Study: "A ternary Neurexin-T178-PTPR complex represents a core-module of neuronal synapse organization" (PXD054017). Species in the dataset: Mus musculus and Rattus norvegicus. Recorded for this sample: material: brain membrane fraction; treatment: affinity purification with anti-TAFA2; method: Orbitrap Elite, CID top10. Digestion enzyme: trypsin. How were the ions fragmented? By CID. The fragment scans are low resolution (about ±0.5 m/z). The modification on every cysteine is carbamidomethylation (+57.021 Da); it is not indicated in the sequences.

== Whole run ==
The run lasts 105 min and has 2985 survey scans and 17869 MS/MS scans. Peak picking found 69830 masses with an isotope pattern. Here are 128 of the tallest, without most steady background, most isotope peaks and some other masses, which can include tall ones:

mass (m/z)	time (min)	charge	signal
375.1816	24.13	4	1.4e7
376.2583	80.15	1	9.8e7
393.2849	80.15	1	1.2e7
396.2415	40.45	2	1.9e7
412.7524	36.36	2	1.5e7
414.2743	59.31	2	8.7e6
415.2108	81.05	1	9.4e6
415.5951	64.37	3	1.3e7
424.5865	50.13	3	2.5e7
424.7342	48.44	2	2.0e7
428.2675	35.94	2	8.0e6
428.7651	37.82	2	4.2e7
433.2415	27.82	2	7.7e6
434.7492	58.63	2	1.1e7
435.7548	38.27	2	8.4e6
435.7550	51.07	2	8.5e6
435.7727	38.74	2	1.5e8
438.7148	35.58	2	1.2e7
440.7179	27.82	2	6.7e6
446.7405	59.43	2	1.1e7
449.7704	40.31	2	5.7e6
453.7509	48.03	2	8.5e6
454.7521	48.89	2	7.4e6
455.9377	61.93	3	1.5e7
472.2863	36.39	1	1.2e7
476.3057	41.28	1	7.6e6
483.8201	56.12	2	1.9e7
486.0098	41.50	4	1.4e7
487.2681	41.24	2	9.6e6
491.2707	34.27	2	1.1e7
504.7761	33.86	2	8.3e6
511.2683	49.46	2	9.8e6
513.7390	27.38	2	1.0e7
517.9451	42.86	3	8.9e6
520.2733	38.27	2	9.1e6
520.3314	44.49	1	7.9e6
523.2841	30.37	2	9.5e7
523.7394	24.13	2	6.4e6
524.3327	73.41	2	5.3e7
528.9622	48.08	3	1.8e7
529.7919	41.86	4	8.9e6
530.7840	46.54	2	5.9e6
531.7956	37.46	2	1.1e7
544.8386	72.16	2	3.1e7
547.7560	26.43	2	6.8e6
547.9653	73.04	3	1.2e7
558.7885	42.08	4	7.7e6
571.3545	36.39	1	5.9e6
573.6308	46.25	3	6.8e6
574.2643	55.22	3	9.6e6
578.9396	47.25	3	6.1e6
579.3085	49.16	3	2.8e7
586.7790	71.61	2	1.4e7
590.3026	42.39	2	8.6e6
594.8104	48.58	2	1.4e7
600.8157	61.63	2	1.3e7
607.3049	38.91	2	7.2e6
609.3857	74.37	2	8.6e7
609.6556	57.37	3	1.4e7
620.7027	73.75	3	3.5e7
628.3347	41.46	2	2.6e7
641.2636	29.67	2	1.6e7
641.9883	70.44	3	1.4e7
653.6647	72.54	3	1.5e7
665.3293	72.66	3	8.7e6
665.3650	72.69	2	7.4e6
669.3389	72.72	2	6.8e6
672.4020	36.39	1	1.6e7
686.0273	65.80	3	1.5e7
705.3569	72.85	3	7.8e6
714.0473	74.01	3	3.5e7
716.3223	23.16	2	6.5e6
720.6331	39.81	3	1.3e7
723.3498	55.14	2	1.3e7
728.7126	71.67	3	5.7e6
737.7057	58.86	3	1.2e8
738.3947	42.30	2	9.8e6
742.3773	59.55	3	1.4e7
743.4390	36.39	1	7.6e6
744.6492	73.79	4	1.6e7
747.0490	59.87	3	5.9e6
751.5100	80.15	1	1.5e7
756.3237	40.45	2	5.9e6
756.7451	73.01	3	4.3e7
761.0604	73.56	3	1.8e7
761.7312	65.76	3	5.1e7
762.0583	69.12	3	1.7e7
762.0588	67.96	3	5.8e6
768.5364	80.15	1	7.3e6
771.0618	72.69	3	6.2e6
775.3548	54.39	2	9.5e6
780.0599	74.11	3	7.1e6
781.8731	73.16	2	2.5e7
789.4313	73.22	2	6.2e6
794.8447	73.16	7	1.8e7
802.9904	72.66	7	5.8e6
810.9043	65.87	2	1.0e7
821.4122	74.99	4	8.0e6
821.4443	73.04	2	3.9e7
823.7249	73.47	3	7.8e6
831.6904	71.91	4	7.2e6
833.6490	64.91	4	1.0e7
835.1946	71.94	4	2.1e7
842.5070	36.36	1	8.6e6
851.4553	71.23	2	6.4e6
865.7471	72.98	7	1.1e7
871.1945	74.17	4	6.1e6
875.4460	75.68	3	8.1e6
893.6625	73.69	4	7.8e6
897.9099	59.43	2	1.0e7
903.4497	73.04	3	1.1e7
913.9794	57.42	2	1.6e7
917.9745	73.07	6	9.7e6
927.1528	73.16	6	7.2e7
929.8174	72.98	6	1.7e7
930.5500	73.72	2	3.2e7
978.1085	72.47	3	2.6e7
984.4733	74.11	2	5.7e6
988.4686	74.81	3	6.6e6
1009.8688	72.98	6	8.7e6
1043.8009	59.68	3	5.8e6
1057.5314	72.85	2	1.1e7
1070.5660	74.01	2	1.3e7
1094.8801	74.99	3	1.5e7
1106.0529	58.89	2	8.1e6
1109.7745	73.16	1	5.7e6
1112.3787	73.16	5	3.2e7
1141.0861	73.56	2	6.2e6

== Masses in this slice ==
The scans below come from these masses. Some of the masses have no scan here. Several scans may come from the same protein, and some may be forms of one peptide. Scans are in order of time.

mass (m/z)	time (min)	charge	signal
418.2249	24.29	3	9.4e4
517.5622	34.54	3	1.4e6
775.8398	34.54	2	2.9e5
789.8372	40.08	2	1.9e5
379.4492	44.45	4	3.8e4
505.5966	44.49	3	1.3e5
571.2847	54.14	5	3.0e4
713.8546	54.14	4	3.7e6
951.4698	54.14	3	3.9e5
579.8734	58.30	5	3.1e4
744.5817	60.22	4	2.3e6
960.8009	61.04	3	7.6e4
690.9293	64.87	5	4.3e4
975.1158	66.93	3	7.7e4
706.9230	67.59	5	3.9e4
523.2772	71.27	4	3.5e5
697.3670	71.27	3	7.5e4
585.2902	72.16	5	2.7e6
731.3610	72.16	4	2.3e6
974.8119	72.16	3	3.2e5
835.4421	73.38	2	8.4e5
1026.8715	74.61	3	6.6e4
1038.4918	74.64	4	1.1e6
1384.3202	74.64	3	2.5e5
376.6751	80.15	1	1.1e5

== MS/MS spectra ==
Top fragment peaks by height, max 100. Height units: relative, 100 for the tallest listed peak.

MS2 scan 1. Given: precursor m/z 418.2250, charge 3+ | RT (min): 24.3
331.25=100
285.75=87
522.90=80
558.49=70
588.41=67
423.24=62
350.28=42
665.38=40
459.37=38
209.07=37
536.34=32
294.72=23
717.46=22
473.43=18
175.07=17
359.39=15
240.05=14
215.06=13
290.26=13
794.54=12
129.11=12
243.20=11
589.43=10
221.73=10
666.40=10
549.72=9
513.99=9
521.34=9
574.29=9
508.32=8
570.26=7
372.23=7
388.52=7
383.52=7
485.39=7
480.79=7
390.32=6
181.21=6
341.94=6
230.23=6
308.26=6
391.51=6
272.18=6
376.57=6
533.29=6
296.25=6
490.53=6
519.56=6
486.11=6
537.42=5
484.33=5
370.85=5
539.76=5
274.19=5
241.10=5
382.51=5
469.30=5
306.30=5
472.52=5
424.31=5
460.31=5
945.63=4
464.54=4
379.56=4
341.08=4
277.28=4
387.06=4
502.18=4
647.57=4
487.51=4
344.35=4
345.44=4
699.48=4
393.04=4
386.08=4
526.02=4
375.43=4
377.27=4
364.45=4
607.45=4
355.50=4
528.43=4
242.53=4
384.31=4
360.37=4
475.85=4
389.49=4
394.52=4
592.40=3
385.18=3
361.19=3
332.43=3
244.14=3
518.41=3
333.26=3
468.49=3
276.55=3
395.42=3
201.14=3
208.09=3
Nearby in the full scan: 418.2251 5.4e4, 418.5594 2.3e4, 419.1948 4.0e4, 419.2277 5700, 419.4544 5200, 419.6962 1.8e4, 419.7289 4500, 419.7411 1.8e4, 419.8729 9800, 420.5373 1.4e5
Interpreted peaks: 175.07 y1, 274.19 y2, 331.25 y3, 459.37 y4, 588.41 y5, 294.72 y5^2, 717.46 y6, 359.39 y6^2, 240.05 y6^3, 945.63 y8, 473.43 y8^2, 522.90 y9^2, 558.49 y10^2, 209.07 b2, 308.26 b3, 423.24 b4, 536.34 b5, 665.38 b6, 794.54 b7, 285.75 y5-H2O^2, 350.28 y6-H2O^2, 513.99 y9-H2O^2, 290.26 b3-H2O, 181.21 a2, 424.31 b4 13C, 460.31 y4 13C, 537.42 b5 13C, 589.43 y5 13C, 666.40 b6 13C
Peptide matches:
* HAVDIEEKGVR (firm, 99%)

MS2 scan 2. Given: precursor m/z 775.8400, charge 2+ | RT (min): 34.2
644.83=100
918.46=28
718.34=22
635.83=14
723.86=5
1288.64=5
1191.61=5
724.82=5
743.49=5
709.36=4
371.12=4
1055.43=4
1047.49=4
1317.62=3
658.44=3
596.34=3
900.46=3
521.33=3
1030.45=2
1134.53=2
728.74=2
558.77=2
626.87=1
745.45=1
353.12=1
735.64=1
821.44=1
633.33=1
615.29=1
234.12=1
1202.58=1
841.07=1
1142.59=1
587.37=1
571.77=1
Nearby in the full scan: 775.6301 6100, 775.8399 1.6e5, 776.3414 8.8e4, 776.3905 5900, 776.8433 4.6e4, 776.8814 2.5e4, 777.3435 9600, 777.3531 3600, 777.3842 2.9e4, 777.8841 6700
Interpreted peaks: 521.33 y5, 658.44 y6, 918.46 y8, 1047.49 y9, 1134.53 y10, 1191.61 y11, 596.34 y11^2, 1288.64 y12, 644.83 y12^2, 718.34 y13^2, 633.33 b6, 1030.45 b9, 1317.62 b12, 900.46 y8-H2O, 635.83 y12-H2O^2, 709.36 y13-H2O^2, 615.29 b6-H2O
Peptide matches:
* DFPGSEPYHSAESK (firm, 99%)

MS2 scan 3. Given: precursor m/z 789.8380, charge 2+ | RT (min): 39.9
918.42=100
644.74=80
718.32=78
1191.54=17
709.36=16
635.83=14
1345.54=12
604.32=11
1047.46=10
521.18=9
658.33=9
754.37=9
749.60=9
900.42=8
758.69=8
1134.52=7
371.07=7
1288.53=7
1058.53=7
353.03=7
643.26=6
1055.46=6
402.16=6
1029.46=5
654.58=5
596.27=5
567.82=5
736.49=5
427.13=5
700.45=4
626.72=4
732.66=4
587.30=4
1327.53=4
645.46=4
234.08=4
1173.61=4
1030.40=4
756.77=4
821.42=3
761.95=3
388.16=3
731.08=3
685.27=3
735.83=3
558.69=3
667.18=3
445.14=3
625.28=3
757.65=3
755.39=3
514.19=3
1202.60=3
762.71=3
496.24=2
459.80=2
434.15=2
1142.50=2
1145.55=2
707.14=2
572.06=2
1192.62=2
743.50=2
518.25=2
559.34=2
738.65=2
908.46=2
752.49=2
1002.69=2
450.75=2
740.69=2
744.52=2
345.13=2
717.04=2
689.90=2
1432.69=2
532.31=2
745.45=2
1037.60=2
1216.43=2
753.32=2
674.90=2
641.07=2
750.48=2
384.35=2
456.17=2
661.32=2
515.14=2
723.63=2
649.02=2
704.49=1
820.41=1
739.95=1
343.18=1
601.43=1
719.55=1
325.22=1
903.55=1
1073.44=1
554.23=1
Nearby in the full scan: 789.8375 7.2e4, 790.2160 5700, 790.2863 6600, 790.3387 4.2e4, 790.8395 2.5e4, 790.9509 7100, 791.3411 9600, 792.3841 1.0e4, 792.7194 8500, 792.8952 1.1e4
Compared with scan 2, this peptide measures about 28.00 Da heavier. Shared peaks include scan 2's y8, y9, y10, y11, y11^2, y12, y12^2 and y13^2. Moved by the same mass: scan 2's b9 to 1058.53, b12 to 1345.54.
Interpreted peaks: 234.08 y2, 434.15 y4, 521.18 y5, 658.33 y6, 821.42 y7, 918.42 y8, 459.80 y8^2, 1047.46 y9, 1134.52 y10, 567.82 y10^2, 1191.54 y11, 596.27 y11^2, 1288.53 y12, 644.74 y12^2, 718.32 y13^2, 388.16 b3, 445.14 b4, 1058.53 b9, 1145.55 b10, 1345.54 b12, 900.42 y8-H2O, 1029.46 y9-H2O, 1173.61 y11-H2O, 635.83 y12-H2O^2, 709.36 y13-H2O^2, 427.13 b4-H2O, 514.19 b5-H2O, 643.26 b6-H2O, 1327.53 b12-H2O, 1192.62 y11 13C
Peptide matches:
* [Formyl]-DFPGSEPYHSAESK (good, 90%)

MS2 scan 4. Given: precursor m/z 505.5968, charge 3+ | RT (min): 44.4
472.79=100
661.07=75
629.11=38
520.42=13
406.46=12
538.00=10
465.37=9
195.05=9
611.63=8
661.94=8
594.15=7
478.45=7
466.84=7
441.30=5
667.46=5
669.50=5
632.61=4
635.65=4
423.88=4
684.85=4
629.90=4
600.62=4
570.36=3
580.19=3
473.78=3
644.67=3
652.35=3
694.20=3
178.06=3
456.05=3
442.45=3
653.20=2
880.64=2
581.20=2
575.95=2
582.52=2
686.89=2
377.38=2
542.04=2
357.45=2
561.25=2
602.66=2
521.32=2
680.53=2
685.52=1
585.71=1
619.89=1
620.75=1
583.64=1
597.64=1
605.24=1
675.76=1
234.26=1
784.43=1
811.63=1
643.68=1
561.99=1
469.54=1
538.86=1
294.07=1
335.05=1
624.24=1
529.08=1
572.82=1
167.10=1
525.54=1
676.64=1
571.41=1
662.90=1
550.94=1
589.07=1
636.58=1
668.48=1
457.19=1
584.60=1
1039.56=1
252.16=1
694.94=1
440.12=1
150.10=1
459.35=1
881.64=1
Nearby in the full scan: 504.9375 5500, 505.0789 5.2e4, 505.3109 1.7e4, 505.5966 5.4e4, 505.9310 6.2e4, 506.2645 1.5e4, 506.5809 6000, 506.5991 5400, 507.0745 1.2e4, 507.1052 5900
Interpreted peaks: 441.30 y3, 570.36 y4, 669.50 y5, 632.61 y10^2, 661.07 y11^2, 195.05 b2, 423.88 b8^2, 472.79 b9^2, 538.00 b10^2, 611.63 b11^2, 684.85 b12^2, 571.41 y4 13C
Peptide matches:
* GHGLRPLDVEFM[Oxidation]K (firm, 99%)

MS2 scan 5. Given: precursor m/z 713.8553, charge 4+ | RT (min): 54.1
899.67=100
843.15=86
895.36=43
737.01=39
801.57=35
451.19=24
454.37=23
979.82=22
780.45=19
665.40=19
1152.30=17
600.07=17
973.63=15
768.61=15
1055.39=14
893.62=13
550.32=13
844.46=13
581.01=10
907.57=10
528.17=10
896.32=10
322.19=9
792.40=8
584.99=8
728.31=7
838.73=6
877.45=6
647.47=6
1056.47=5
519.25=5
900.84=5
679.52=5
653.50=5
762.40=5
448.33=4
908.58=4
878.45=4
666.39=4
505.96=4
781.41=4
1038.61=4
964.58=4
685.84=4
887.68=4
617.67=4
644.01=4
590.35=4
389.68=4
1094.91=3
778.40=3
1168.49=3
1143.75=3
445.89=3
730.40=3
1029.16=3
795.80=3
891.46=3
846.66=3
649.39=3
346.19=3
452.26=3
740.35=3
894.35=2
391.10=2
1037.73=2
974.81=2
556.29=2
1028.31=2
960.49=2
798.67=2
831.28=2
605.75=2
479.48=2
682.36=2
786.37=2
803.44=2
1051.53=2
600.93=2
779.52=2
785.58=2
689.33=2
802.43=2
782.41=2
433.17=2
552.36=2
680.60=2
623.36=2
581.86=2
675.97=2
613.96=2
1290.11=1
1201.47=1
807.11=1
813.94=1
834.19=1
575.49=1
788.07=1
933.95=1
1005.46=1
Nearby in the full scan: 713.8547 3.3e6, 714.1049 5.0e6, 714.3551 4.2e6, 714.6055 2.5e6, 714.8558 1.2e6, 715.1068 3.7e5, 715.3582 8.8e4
Interpreted peaks: 322.19 y2, 451.19 y3, 550.32 y4, 780.45 y6, 895.36 y7, 1055.39 y8, 528.17 y8^2, 1168.49 y9, 584.99 y9^2, 973.63 y16^2, 907.57 b8, 454.37 b8^2, 581.01 b10^2, 737.01 b13^2, 843.15 b15^2, 899.67 b16^2, 600.07 b16^3, 979.82 b17^2, 1152.30 b20^2, 768.61 b20^3, 801.57 b21^3, 844.46 b22^3, 893.62 b23^3, 877.45 y7-H2O, 665.40 b6 or y5, 452.26 y3 13C, 781.41 y6 13C, 896.32 y7 13C, 908.58 b8 13C, 1056.47 y8 13C
Peptide matches:
* VARPQILEPRPQSPDLCDDDVEFR (firm, 99%)

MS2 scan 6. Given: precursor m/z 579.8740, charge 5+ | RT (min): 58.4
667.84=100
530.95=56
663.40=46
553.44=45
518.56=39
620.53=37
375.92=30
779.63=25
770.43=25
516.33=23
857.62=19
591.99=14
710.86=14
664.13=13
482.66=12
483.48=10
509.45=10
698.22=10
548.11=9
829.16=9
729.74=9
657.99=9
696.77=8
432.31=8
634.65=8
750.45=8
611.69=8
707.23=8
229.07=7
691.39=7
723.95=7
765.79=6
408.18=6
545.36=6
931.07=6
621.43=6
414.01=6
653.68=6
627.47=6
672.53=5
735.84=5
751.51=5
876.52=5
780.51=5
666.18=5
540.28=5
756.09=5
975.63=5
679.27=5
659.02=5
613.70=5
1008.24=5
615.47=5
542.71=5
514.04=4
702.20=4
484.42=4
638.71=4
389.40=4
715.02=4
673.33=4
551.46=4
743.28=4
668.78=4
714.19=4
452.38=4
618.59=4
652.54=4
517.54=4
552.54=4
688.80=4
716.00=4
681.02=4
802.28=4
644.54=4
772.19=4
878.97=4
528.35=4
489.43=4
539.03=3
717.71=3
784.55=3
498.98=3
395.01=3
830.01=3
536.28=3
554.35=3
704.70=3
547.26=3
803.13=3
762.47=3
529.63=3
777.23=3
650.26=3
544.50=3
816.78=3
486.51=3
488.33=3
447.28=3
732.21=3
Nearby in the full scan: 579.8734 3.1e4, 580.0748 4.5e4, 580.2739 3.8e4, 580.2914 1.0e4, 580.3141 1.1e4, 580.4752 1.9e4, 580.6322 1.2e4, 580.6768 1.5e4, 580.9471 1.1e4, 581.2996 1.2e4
Interpreted peaks: 750.45 y6, 375.92 y6^2, 482.66 y8^2, 518.56 y9^2, 591.99 y10^2, 620.53 y11^2, 229.07 b2, 691.39 b6, 698.22 b12^2, 779.63 b13^2, 829.16 b14^2, 770.43 b13-H2O^2, 857.62 b15^2 or y22^3
Peptide matches:
* LDPYDSSEDDKEYVGFATLPNQVHR (firm, 99%)

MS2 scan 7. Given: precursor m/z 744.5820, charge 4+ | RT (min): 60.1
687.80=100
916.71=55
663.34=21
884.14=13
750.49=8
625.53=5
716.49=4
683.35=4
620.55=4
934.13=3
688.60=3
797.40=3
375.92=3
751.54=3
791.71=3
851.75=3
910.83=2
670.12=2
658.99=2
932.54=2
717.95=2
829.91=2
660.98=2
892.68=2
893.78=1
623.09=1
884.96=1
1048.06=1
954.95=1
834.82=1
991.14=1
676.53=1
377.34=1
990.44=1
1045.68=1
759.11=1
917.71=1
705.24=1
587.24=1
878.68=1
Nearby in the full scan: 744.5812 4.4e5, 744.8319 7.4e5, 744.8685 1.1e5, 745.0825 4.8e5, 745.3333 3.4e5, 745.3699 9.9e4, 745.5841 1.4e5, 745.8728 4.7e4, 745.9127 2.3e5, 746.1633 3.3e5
Interpreted peaks: 750.49 y6, 375.92 y6^2, 620.55 y11^2, 670.12 y12^2, 625.53 y16^3, 916.71 y23^3, 884.14 y22^3 or y23-H3PO4^3
Peptide matches:
* LDPYDS[Phospho]SEDDKEYVGFATLPNQVHR (tentative, 40%)
* LDPYDSS[Phospho]EDDKEYVGFATLPNQVHR (speculative, 35%)
* LDPYDSSEDDKEYVGFAT[Phospho]LPNQVHR (speculative, 5%)
* none of these (speculative, 20%)

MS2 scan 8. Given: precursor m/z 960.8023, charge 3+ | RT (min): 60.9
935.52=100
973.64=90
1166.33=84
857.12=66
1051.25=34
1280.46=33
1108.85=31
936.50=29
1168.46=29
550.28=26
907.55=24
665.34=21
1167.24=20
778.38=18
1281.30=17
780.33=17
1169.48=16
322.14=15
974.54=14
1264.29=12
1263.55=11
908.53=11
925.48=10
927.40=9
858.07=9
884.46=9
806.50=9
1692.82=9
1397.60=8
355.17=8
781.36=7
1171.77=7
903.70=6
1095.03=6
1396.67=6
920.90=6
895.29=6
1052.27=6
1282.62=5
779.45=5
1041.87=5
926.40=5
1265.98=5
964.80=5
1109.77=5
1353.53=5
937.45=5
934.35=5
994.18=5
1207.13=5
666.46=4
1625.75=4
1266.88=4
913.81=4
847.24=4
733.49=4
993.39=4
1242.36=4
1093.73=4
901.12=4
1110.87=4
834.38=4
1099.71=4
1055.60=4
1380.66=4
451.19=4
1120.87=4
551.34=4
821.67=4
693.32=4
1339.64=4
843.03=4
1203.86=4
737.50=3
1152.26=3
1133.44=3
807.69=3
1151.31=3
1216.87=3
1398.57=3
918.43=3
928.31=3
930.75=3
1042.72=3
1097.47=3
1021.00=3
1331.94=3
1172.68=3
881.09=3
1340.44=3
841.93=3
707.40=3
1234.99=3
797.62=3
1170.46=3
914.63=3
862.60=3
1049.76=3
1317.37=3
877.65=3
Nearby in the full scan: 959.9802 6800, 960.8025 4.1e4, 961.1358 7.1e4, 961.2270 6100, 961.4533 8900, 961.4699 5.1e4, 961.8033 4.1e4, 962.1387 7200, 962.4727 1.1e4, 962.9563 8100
Relative to scan 5, this peptide measures about 27.99 Da heavier. Recurring here: that scan's y2, y3, y4, y6, y7, y9 and y16^2. Shifted by that mass, divided by the ion's charge: scan 5's b8 to 935.52, b15^2 to 857.12, b20^2 to 1166.33.
Interpreted peaks: 322.14 y2, 451.19 y3, 550.28 y4, 665.34 y5, 780.33 y6, 895.29 y7, 1168.46 y9, 1380.66 y11, 1692.82 y14, 973.64 y16^2, 1263.55 y21^2, 355.17 b3, 693.32 b6, 806.50 b7, 935.52 b8, 707.40 b12^2, 857.12 b15^2, 1051.25 b18^2, 1108.85 b19^2, 1166.33 b20^2, 1280.46 b22^2, 907.55 a8, 551.34 y4 13C, 666.46 y5 13C, 781.36 y6 13C, 807.69 b7 13C, 936.50 b8 13C, 1169.48 y9 13C
Peptide matches:
* [Formyl]-VARPQILEPRPQSPDLCDDDVEFR (fair, 75%)
* none of these (speculative, 25%)

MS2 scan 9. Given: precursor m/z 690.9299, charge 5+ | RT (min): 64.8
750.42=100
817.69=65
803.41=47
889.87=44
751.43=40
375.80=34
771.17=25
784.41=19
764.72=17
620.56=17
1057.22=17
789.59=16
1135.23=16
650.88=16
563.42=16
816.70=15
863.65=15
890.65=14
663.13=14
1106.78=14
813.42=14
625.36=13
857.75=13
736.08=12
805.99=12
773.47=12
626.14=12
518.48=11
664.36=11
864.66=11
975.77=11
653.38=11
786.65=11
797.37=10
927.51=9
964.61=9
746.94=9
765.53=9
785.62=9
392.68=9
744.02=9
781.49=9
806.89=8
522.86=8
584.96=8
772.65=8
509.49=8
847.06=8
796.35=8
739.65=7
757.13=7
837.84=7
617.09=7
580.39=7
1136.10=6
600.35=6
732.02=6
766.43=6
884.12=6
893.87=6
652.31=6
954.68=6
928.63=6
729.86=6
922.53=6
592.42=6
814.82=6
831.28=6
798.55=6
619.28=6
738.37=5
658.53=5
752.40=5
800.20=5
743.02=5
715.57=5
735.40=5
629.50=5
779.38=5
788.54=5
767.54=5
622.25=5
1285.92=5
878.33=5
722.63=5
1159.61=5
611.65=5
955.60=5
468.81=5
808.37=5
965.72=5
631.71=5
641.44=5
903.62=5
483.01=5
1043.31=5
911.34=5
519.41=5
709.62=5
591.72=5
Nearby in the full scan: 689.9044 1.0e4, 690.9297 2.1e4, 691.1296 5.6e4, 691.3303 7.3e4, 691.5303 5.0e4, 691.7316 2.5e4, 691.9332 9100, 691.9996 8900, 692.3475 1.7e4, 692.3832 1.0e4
Against scan 6, the neutral mass is about 555.28 Da heavier. Recurring here: scan 6's y6, y6^2, y9^2 and y11^2. Moved by the same mass, divided by the ion's charge: scan 6's b2 to 784.41 (b7 here), b12^2 to 975.77 (b17^2 here), b13^2 to 1057.22 (b18^2 here), b14^2 to 1106.78 (b19^2 here).
Interpreted peaks: 653.38 y5, 750.42 y6, 375.80 y6^2, 964.61 y8, 518.48 y9^2, 620.56 y11^2, 803.41 y21^3, 889.87 y23^3, 784.41 b7, 392.68 b7^2, 522.86 b9^2, 1159.61 b10, 789.59 b14^2, 847.06 b15^2, 975.77 b17^2, 650.88 b17^3, 1057.22 b18^2, 1106.78 b19^2, 1135.23 b20^2, 652.31 b6-NH3, 863.65 y7 or b23^3, 751.43 y6 13C, 965.72 y8 13C
Peptide matches:
* SPWGKLDPYDSSEDDKEYVGFATLPNQVHR (firm, 99%)

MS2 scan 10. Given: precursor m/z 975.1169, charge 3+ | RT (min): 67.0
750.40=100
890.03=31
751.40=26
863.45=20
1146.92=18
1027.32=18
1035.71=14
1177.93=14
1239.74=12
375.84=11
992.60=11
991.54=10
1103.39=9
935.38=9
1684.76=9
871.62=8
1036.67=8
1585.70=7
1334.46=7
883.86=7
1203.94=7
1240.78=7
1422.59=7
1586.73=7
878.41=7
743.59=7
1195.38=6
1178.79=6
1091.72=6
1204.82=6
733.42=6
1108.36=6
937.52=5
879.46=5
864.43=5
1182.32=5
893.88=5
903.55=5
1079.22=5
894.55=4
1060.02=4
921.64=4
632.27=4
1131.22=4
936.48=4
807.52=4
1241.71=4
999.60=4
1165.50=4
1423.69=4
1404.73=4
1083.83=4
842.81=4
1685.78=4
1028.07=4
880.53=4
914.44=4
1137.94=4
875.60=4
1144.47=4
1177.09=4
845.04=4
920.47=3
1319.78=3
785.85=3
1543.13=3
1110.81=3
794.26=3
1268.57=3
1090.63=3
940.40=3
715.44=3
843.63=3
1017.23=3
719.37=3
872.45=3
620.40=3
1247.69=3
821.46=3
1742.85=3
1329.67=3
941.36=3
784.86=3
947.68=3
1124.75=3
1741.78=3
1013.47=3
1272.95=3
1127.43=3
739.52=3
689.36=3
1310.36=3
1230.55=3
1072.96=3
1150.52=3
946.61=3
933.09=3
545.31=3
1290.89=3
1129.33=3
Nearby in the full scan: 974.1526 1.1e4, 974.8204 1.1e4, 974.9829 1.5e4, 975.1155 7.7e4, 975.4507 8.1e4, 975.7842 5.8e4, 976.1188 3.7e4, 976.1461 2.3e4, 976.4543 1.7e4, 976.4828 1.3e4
Relative to scan 6, this peptide measures about 28.00 Da heavier. The peaks in common include that scan's y6 and y6^2. Shifted by that mass: that scan's b6 to 719.37.
Interpreted peaks: 750.40 y6, 375.84 y6^2, 863.45 y7, 1035.71 y9, 1239.74 y11, 937.52 y16^2, 1103.39 y19^2, 1146.92 y20^2, 890.03 y23^3, 632.27 b5, 719.37 b6, 935.38 b8, 1165.50 b10, 1422.59 b12, 1585.70 b13, 1684.76 b14, 1741.78 b15, 733.42 y6-NH3, 946.61 y8-H2O, 864.43 y7 13C, 936.48 b8 13C, 1036.67 y9 13C, 1240.78 y11 13C, 1423.69 b12 13C, 1586.73 b13 13C, 1685.78 b14 13C, 1742.85 b15 13C
Peptide matches:
* [Formyl]-LDPYDSSEDDKEYVGFATLPNQVHR (fair, 80%)
* none of these (speculative, 20%)

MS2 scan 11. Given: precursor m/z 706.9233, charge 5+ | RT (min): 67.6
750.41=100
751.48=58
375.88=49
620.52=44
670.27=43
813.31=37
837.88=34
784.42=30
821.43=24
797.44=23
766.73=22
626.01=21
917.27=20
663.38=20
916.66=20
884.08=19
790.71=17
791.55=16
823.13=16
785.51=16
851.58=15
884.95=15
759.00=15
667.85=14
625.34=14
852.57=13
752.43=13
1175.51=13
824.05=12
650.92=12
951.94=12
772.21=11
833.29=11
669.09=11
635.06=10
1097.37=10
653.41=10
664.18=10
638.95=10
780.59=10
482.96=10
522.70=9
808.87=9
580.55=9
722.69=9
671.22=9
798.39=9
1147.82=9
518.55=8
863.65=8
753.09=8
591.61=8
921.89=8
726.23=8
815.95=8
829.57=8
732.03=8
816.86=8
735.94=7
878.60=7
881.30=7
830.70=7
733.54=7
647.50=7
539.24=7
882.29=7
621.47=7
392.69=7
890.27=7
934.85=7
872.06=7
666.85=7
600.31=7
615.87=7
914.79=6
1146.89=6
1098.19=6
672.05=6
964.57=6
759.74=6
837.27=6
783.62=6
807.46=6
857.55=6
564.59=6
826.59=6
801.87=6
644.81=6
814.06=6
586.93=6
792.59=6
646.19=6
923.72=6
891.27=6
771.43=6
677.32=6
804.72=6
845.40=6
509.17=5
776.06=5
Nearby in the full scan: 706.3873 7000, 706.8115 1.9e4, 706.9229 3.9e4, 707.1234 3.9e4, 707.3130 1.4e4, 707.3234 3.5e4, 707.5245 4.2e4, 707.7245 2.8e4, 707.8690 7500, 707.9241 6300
Interpreted peaks: 653.41 y5, 750.41 y6, 375.88 y6^2, 863.65 y7, 964.57 y8, 482.96 y8^2, 518.55 y9^2, 620.52 y11^2, 670.27 y12^2, 916.66 y23^3, 784.42 b7, 881.30 b8, 580.55 b10^2, 780.59 b14-H3PO4^2, 837.88 b15-H3PO4^2, 1097.37 b18^2 or b19-H3PO4^2, 751.48 y6 13C, 785.51 b7 13C
Peptide matches:
* SPWGKLDPYDS[Phospho]SEDDKEYVGFATLPNQVHR (tentative, 50%)
* SPWGKLDPYDSS[Phospho]EDDKEYVGFATLPNQVHR (speculative, 35%)
* S[Phospho]PWGKLDPYDSSEDDKEYVGFATLPNQVHR (speculative, 10%)

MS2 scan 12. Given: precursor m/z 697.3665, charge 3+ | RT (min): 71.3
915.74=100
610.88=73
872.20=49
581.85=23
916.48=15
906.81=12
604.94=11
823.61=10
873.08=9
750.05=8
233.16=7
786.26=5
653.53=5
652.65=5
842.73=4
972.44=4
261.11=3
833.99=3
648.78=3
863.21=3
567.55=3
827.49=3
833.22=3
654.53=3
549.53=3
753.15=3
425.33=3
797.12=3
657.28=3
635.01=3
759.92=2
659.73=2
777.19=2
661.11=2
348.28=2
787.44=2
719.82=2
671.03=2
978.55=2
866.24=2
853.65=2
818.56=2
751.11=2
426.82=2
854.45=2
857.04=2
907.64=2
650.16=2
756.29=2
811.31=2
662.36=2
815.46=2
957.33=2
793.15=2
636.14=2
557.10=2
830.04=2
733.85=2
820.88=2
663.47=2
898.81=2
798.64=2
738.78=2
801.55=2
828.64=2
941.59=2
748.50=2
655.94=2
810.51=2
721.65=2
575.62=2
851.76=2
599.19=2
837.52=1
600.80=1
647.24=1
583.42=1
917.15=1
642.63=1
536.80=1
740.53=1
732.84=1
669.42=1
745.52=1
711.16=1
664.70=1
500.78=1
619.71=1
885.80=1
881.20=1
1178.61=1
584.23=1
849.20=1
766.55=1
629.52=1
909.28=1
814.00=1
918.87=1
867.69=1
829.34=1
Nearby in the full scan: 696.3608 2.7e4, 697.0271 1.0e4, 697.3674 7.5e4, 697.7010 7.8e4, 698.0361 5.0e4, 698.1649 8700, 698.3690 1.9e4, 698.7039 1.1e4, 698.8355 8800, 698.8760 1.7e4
Interpreted peaks: 425.33 y3, 978.55 y8, 750.05 y13^2, 823.61 y14^2, 872.20 y15^2, 581.85 y15^3, 915.74 y16^2, 610.88 y16^3, 348.28 b3, 786.26 b7, 233.16 a2, 906.81 b16^2 or y16-H2O^2, 787.44 b7 13C
Peptide matches:
* FISPFGHGLRPLDVEFMK (firm, 99%)

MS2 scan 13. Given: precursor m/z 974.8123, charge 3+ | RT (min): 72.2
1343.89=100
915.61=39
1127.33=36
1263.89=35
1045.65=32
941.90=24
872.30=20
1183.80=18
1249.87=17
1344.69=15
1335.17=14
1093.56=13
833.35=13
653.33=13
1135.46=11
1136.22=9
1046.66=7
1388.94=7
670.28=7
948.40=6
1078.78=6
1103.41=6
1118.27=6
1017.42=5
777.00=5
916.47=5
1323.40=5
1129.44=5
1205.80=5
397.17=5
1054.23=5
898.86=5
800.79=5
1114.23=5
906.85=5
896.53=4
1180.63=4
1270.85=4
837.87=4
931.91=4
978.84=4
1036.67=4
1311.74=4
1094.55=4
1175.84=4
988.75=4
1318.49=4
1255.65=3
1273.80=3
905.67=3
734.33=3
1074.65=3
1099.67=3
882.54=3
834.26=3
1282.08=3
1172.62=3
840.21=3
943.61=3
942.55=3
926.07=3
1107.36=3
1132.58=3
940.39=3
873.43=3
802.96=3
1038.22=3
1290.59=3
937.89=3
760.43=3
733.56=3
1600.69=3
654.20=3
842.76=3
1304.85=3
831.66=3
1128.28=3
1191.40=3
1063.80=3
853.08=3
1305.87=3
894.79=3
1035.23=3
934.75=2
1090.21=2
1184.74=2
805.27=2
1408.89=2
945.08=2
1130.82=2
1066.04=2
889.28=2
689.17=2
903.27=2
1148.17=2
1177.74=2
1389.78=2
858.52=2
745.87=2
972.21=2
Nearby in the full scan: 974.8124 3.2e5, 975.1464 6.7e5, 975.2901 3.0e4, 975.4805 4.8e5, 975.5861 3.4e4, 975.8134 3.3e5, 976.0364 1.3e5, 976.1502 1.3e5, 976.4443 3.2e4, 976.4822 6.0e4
Against scan 12, this peptide measures about 832.34 Da heavier. The peaks in common include that scan's y15^2 and y16^2. Moved by the same mass: that scan's b3 to 1180.63 (b9 here).
Interpreted peaks: 653.33 y5, 1304.85 y11, 872.30 y15^2, 915.61 y16^2, 972.21 y17^2, 1045.65 y18^2, 1127.33 y19^2, 1183.80 y20^2, 1263.89 y21^2, 1343.89 y22^2, 941.90 y23^3, 397.17 b3, 670.28 b5, 833.35 b6, 1093.56 b8, 1180.63 b9, 1135.46 b19^2, 1249.87 b21^2, 654.20 y5 13C, 834.26 b6 13C, 1094.55 b8 13C, 1305.87 y11 13C
Peptide matches:
* VHCCLYFISPFGHGLRPLDVEFMK (firm, 99%)

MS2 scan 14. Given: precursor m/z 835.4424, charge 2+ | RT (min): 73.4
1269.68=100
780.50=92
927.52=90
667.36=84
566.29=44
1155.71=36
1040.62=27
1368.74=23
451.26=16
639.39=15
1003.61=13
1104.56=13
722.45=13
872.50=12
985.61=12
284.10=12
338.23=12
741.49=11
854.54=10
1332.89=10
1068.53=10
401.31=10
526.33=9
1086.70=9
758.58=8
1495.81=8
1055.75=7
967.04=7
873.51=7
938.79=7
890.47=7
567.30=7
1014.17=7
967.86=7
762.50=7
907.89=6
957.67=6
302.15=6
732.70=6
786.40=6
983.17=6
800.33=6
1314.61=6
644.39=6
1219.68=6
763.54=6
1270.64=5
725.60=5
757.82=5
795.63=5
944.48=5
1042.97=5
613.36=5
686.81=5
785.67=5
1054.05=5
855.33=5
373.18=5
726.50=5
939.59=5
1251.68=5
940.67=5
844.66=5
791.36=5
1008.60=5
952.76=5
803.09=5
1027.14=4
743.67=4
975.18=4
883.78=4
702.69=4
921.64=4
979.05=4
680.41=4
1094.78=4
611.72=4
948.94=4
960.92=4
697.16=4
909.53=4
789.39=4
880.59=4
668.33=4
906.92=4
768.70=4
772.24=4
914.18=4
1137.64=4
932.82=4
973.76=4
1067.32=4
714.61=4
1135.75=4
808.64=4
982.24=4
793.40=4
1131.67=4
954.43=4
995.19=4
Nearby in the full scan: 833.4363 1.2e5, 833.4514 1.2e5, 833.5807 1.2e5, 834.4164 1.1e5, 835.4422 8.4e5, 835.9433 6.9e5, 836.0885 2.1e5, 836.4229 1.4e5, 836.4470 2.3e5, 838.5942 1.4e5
Interpreted peaks: 338.23 y2, 451.26 y3, 566.29 y4, 667.36 y5, 780.50 y6, 927.52 y7, 1040.62 y8, 1155.71 y9, 1269.68 y10, 1368.74 y11, 741.49 y12^2, 302.15 b3, 401.31 b4, 890.47 b8, 1003.61 b9, 1104.56 b10, 1219.68 b11, 1332.89 b12, 1495.81 b13, 762.50 y6-H2O, 909.53 y7-H2O, 1137.64 y9-H2O, 1251.68 y10-H2O, 284.10 b3-H2O, 613.36 b6-NH3, 872.50 b8-H2O, 985.61 b9-H2O, 1086.70 b10-H2O, 373.18 a4, 567.30 y4 13C, 668.33 y5 13C, 1270.64 y10 13C
Peptide matches:
* STLVNS[Formyl]LFLTDLYR (good, 90%)

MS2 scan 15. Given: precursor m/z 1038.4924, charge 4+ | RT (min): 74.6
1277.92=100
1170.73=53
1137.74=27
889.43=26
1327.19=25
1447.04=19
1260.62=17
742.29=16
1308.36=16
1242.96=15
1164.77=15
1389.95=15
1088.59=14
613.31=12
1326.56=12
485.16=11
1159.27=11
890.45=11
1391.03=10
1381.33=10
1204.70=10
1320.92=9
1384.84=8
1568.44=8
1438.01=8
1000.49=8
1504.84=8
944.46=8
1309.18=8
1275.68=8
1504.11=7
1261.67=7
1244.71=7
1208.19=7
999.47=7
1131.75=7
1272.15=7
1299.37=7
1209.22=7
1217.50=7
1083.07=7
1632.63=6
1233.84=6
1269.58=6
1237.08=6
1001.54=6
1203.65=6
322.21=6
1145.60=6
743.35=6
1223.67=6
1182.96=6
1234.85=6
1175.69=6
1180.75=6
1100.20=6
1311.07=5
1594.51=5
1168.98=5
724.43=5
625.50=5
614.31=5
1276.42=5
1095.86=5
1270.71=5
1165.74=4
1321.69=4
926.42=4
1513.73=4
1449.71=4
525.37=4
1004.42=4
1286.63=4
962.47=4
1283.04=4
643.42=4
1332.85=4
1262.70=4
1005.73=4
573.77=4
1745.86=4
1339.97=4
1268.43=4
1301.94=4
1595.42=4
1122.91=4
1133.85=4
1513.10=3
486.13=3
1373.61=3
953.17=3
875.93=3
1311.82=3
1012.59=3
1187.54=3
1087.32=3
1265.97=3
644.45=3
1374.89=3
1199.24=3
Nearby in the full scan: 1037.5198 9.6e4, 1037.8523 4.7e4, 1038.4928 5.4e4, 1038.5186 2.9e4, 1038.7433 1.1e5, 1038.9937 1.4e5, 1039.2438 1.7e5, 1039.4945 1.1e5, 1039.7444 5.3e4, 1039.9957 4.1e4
Interpreted peaks: 322.21 y2, 485.16 y3, 613.31 y4, 742.29 y5, 889.43 y6, 1145.60 y8, 1260.62 y9, 1373.61 y10, 643.42 b6, 944.46 b9, 1187.54 b12, 1286.63 b13, 1208.19 b22^2, 1308.36 b24^2, 1389.95 b25^2, 724.43 y5-H2O, 999.47 y7-H2O, 1000.49 y7-NH3, 1088.59 a11, 486.13 y3 13C, 614.31 y4 13C, 743.35 y5 13C, 890.45 y6 13C, 1261.67 y9 13C
Peptide matches:
* LTIVDTPGFGDAVNNTECWKPVAEYIDQQFEQYFR (firm, 99%)

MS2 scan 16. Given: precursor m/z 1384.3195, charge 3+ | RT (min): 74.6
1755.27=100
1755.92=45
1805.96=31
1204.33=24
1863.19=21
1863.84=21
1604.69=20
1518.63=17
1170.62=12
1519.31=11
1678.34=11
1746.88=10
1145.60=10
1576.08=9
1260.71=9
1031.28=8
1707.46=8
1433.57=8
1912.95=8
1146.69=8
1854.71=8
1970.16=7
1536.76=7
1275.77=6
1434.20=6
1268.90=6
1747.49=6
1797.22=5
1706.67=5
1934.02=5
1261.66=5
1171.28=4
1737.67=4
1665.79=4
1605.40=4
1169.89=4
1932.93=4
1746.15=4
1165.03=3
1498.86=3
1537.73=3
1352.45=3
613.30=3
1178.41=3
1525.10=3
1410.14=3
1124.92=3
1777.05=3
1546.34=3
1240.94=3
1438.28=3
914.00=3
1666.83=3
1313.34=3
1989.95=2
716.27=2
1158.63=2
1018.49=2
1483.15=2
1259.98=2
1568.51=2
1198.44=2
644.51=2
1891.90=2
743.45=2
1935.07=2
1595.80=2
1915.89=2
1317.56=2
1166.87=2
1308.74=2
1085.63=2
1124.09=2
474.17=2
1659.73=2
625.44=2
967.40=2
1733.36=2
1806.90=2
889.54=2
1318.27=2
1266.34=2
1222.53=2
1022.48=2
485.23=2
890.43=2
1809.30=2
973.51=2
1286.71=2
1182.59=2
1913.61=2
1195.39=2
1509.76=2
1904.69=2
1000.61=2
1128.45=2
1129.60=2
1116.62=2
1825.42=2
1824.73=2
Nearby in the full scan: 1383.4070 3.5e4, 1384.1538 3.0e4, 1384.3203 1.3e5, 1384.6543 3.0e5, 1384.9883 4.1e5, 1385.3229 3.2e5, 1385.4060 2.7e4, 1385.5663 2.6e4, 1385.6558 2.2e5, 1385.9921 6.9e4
Same neutral mass as scan 15, at another charge and at about the same time. The peaks in common include that scan's y4, y8 and y9.
Interpreted peaks: 613.30 y4, 1145.60 y8, 1260.71 y9, 1536.76 y11, 1665.79 y12, 1932.93 y15, 1031.28 y16^2, 1124.09 y17^2, 1204.33 y18^2, 1433.57 y22^2, 1576.08 y25^2, 1604.69 y26^2, 1755.27 y29^2, 1863.19 y31^2, 1158.63 b21^2, 1170.62 y29^3 or b12-NH3, 1518.63 y24^2 or y11-H2O, 1146.69 y8 13C, 1261.66 y9 13C, 1537.73 y11 13C, 1666.83 y12 13C, 1934.02 y15 13C
Peptide matches:
* LTIVDTPGFGDAVNNTECWKPVAEYIDQQFEQYFR (firm, 99%)

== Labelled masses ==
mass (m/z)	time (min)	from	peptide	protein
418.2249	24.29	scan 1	HAVDIEEKGVR	Septin4
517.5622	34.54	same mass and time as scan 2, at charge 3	DFPGSEPYHSAESK	Septin4
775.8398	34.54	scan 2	DFPGSEPYHSAESK	Septin4
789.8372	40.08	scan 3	[Formyl]-DFPGSEPYHSAESK	Septin4
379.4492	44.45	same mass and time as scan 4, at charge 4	GHGLRPLDVEFM[Oxidation]K	Septin4
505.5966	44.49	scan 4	GHGLRPLDVEFM[Oxidation]K	Septin4
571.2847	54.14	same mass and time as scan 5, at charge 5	VARPQILEPRPQSPDLCDDDVEFR	Septin4
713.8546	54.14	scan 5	VARPQILEPRPQSPDLCDDDVEFR	Septin4
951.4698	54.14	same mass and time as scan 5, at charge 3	VARPQILEPRPQSPDLCDDDVEFR	Septin4
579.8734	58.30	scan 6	LDPYDSSEDDKEYVGFATLPNQVHR	Septin4
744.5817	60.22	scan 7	LDPYDS[Phospho]SEDDKEYVGFATLPNQVHR (only a guess)	Septin4, if the peptide is right
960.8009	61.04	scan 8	[Formyl]-VARPQILEPRPQSPDLCDDDVEFR (uncertain)	Septin4, if the peptide is right
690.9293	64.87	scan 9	SPWGKLDPYDSSEDDKEYVGFATLPNQVHR	Septin4
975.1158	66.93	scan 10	[Formyl]-LDPYDSSEDDKEYVGFATLPNQVHR (uncertain)	Septin4, if the peptide is right
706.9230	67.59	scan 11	SPWGKLDPYDS[Phospho]SEDDKEYVGFATLPNQVHR (site uncertain)	Septin4
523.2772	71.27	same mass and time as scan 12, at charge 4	FISPFGHGLRPLDVEFMK	Septin4
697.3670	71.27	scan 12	FISPFGHGLRPLDVEFMK	Septin4
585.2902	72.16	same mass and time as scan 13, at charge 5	VHCCLYFISPFGHGLRPLDVEFMK	Septin4
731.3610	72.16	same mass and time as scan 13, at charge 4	VHCCLYFISPFGHGLRPLDVEFMK	Septin4
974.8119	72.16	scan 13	VHCCLYFISPFGHGLRPLDVEFMK	Septin4
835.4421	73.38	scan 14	STLVNS[Formyl]LFLTDLYR	Septin4
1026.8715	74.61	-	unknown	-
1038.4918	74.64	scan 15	LTIVDTPGFGDAVNNTECWKPVAEYIDQQFEQYFR	Septin4
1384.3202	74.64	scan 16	LTIVDTPGFGDAVNNTECWKPVAEYIDQQFEQYFR	Septin4
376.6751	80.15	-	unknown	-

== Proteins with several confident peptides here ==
- Scans 1, 2, 3, 4, 5, 6, 9, 11, 12, 13, 14, 15 and 16: 10 peptides of Septin-4 (Septin4, P28661). These scans cover residues 40-53, 56-79, 107-136, 158-171, 191-201, 204-238 and 253-276 of its 478 residues. Scans 7, 8 and 10 may belong here too.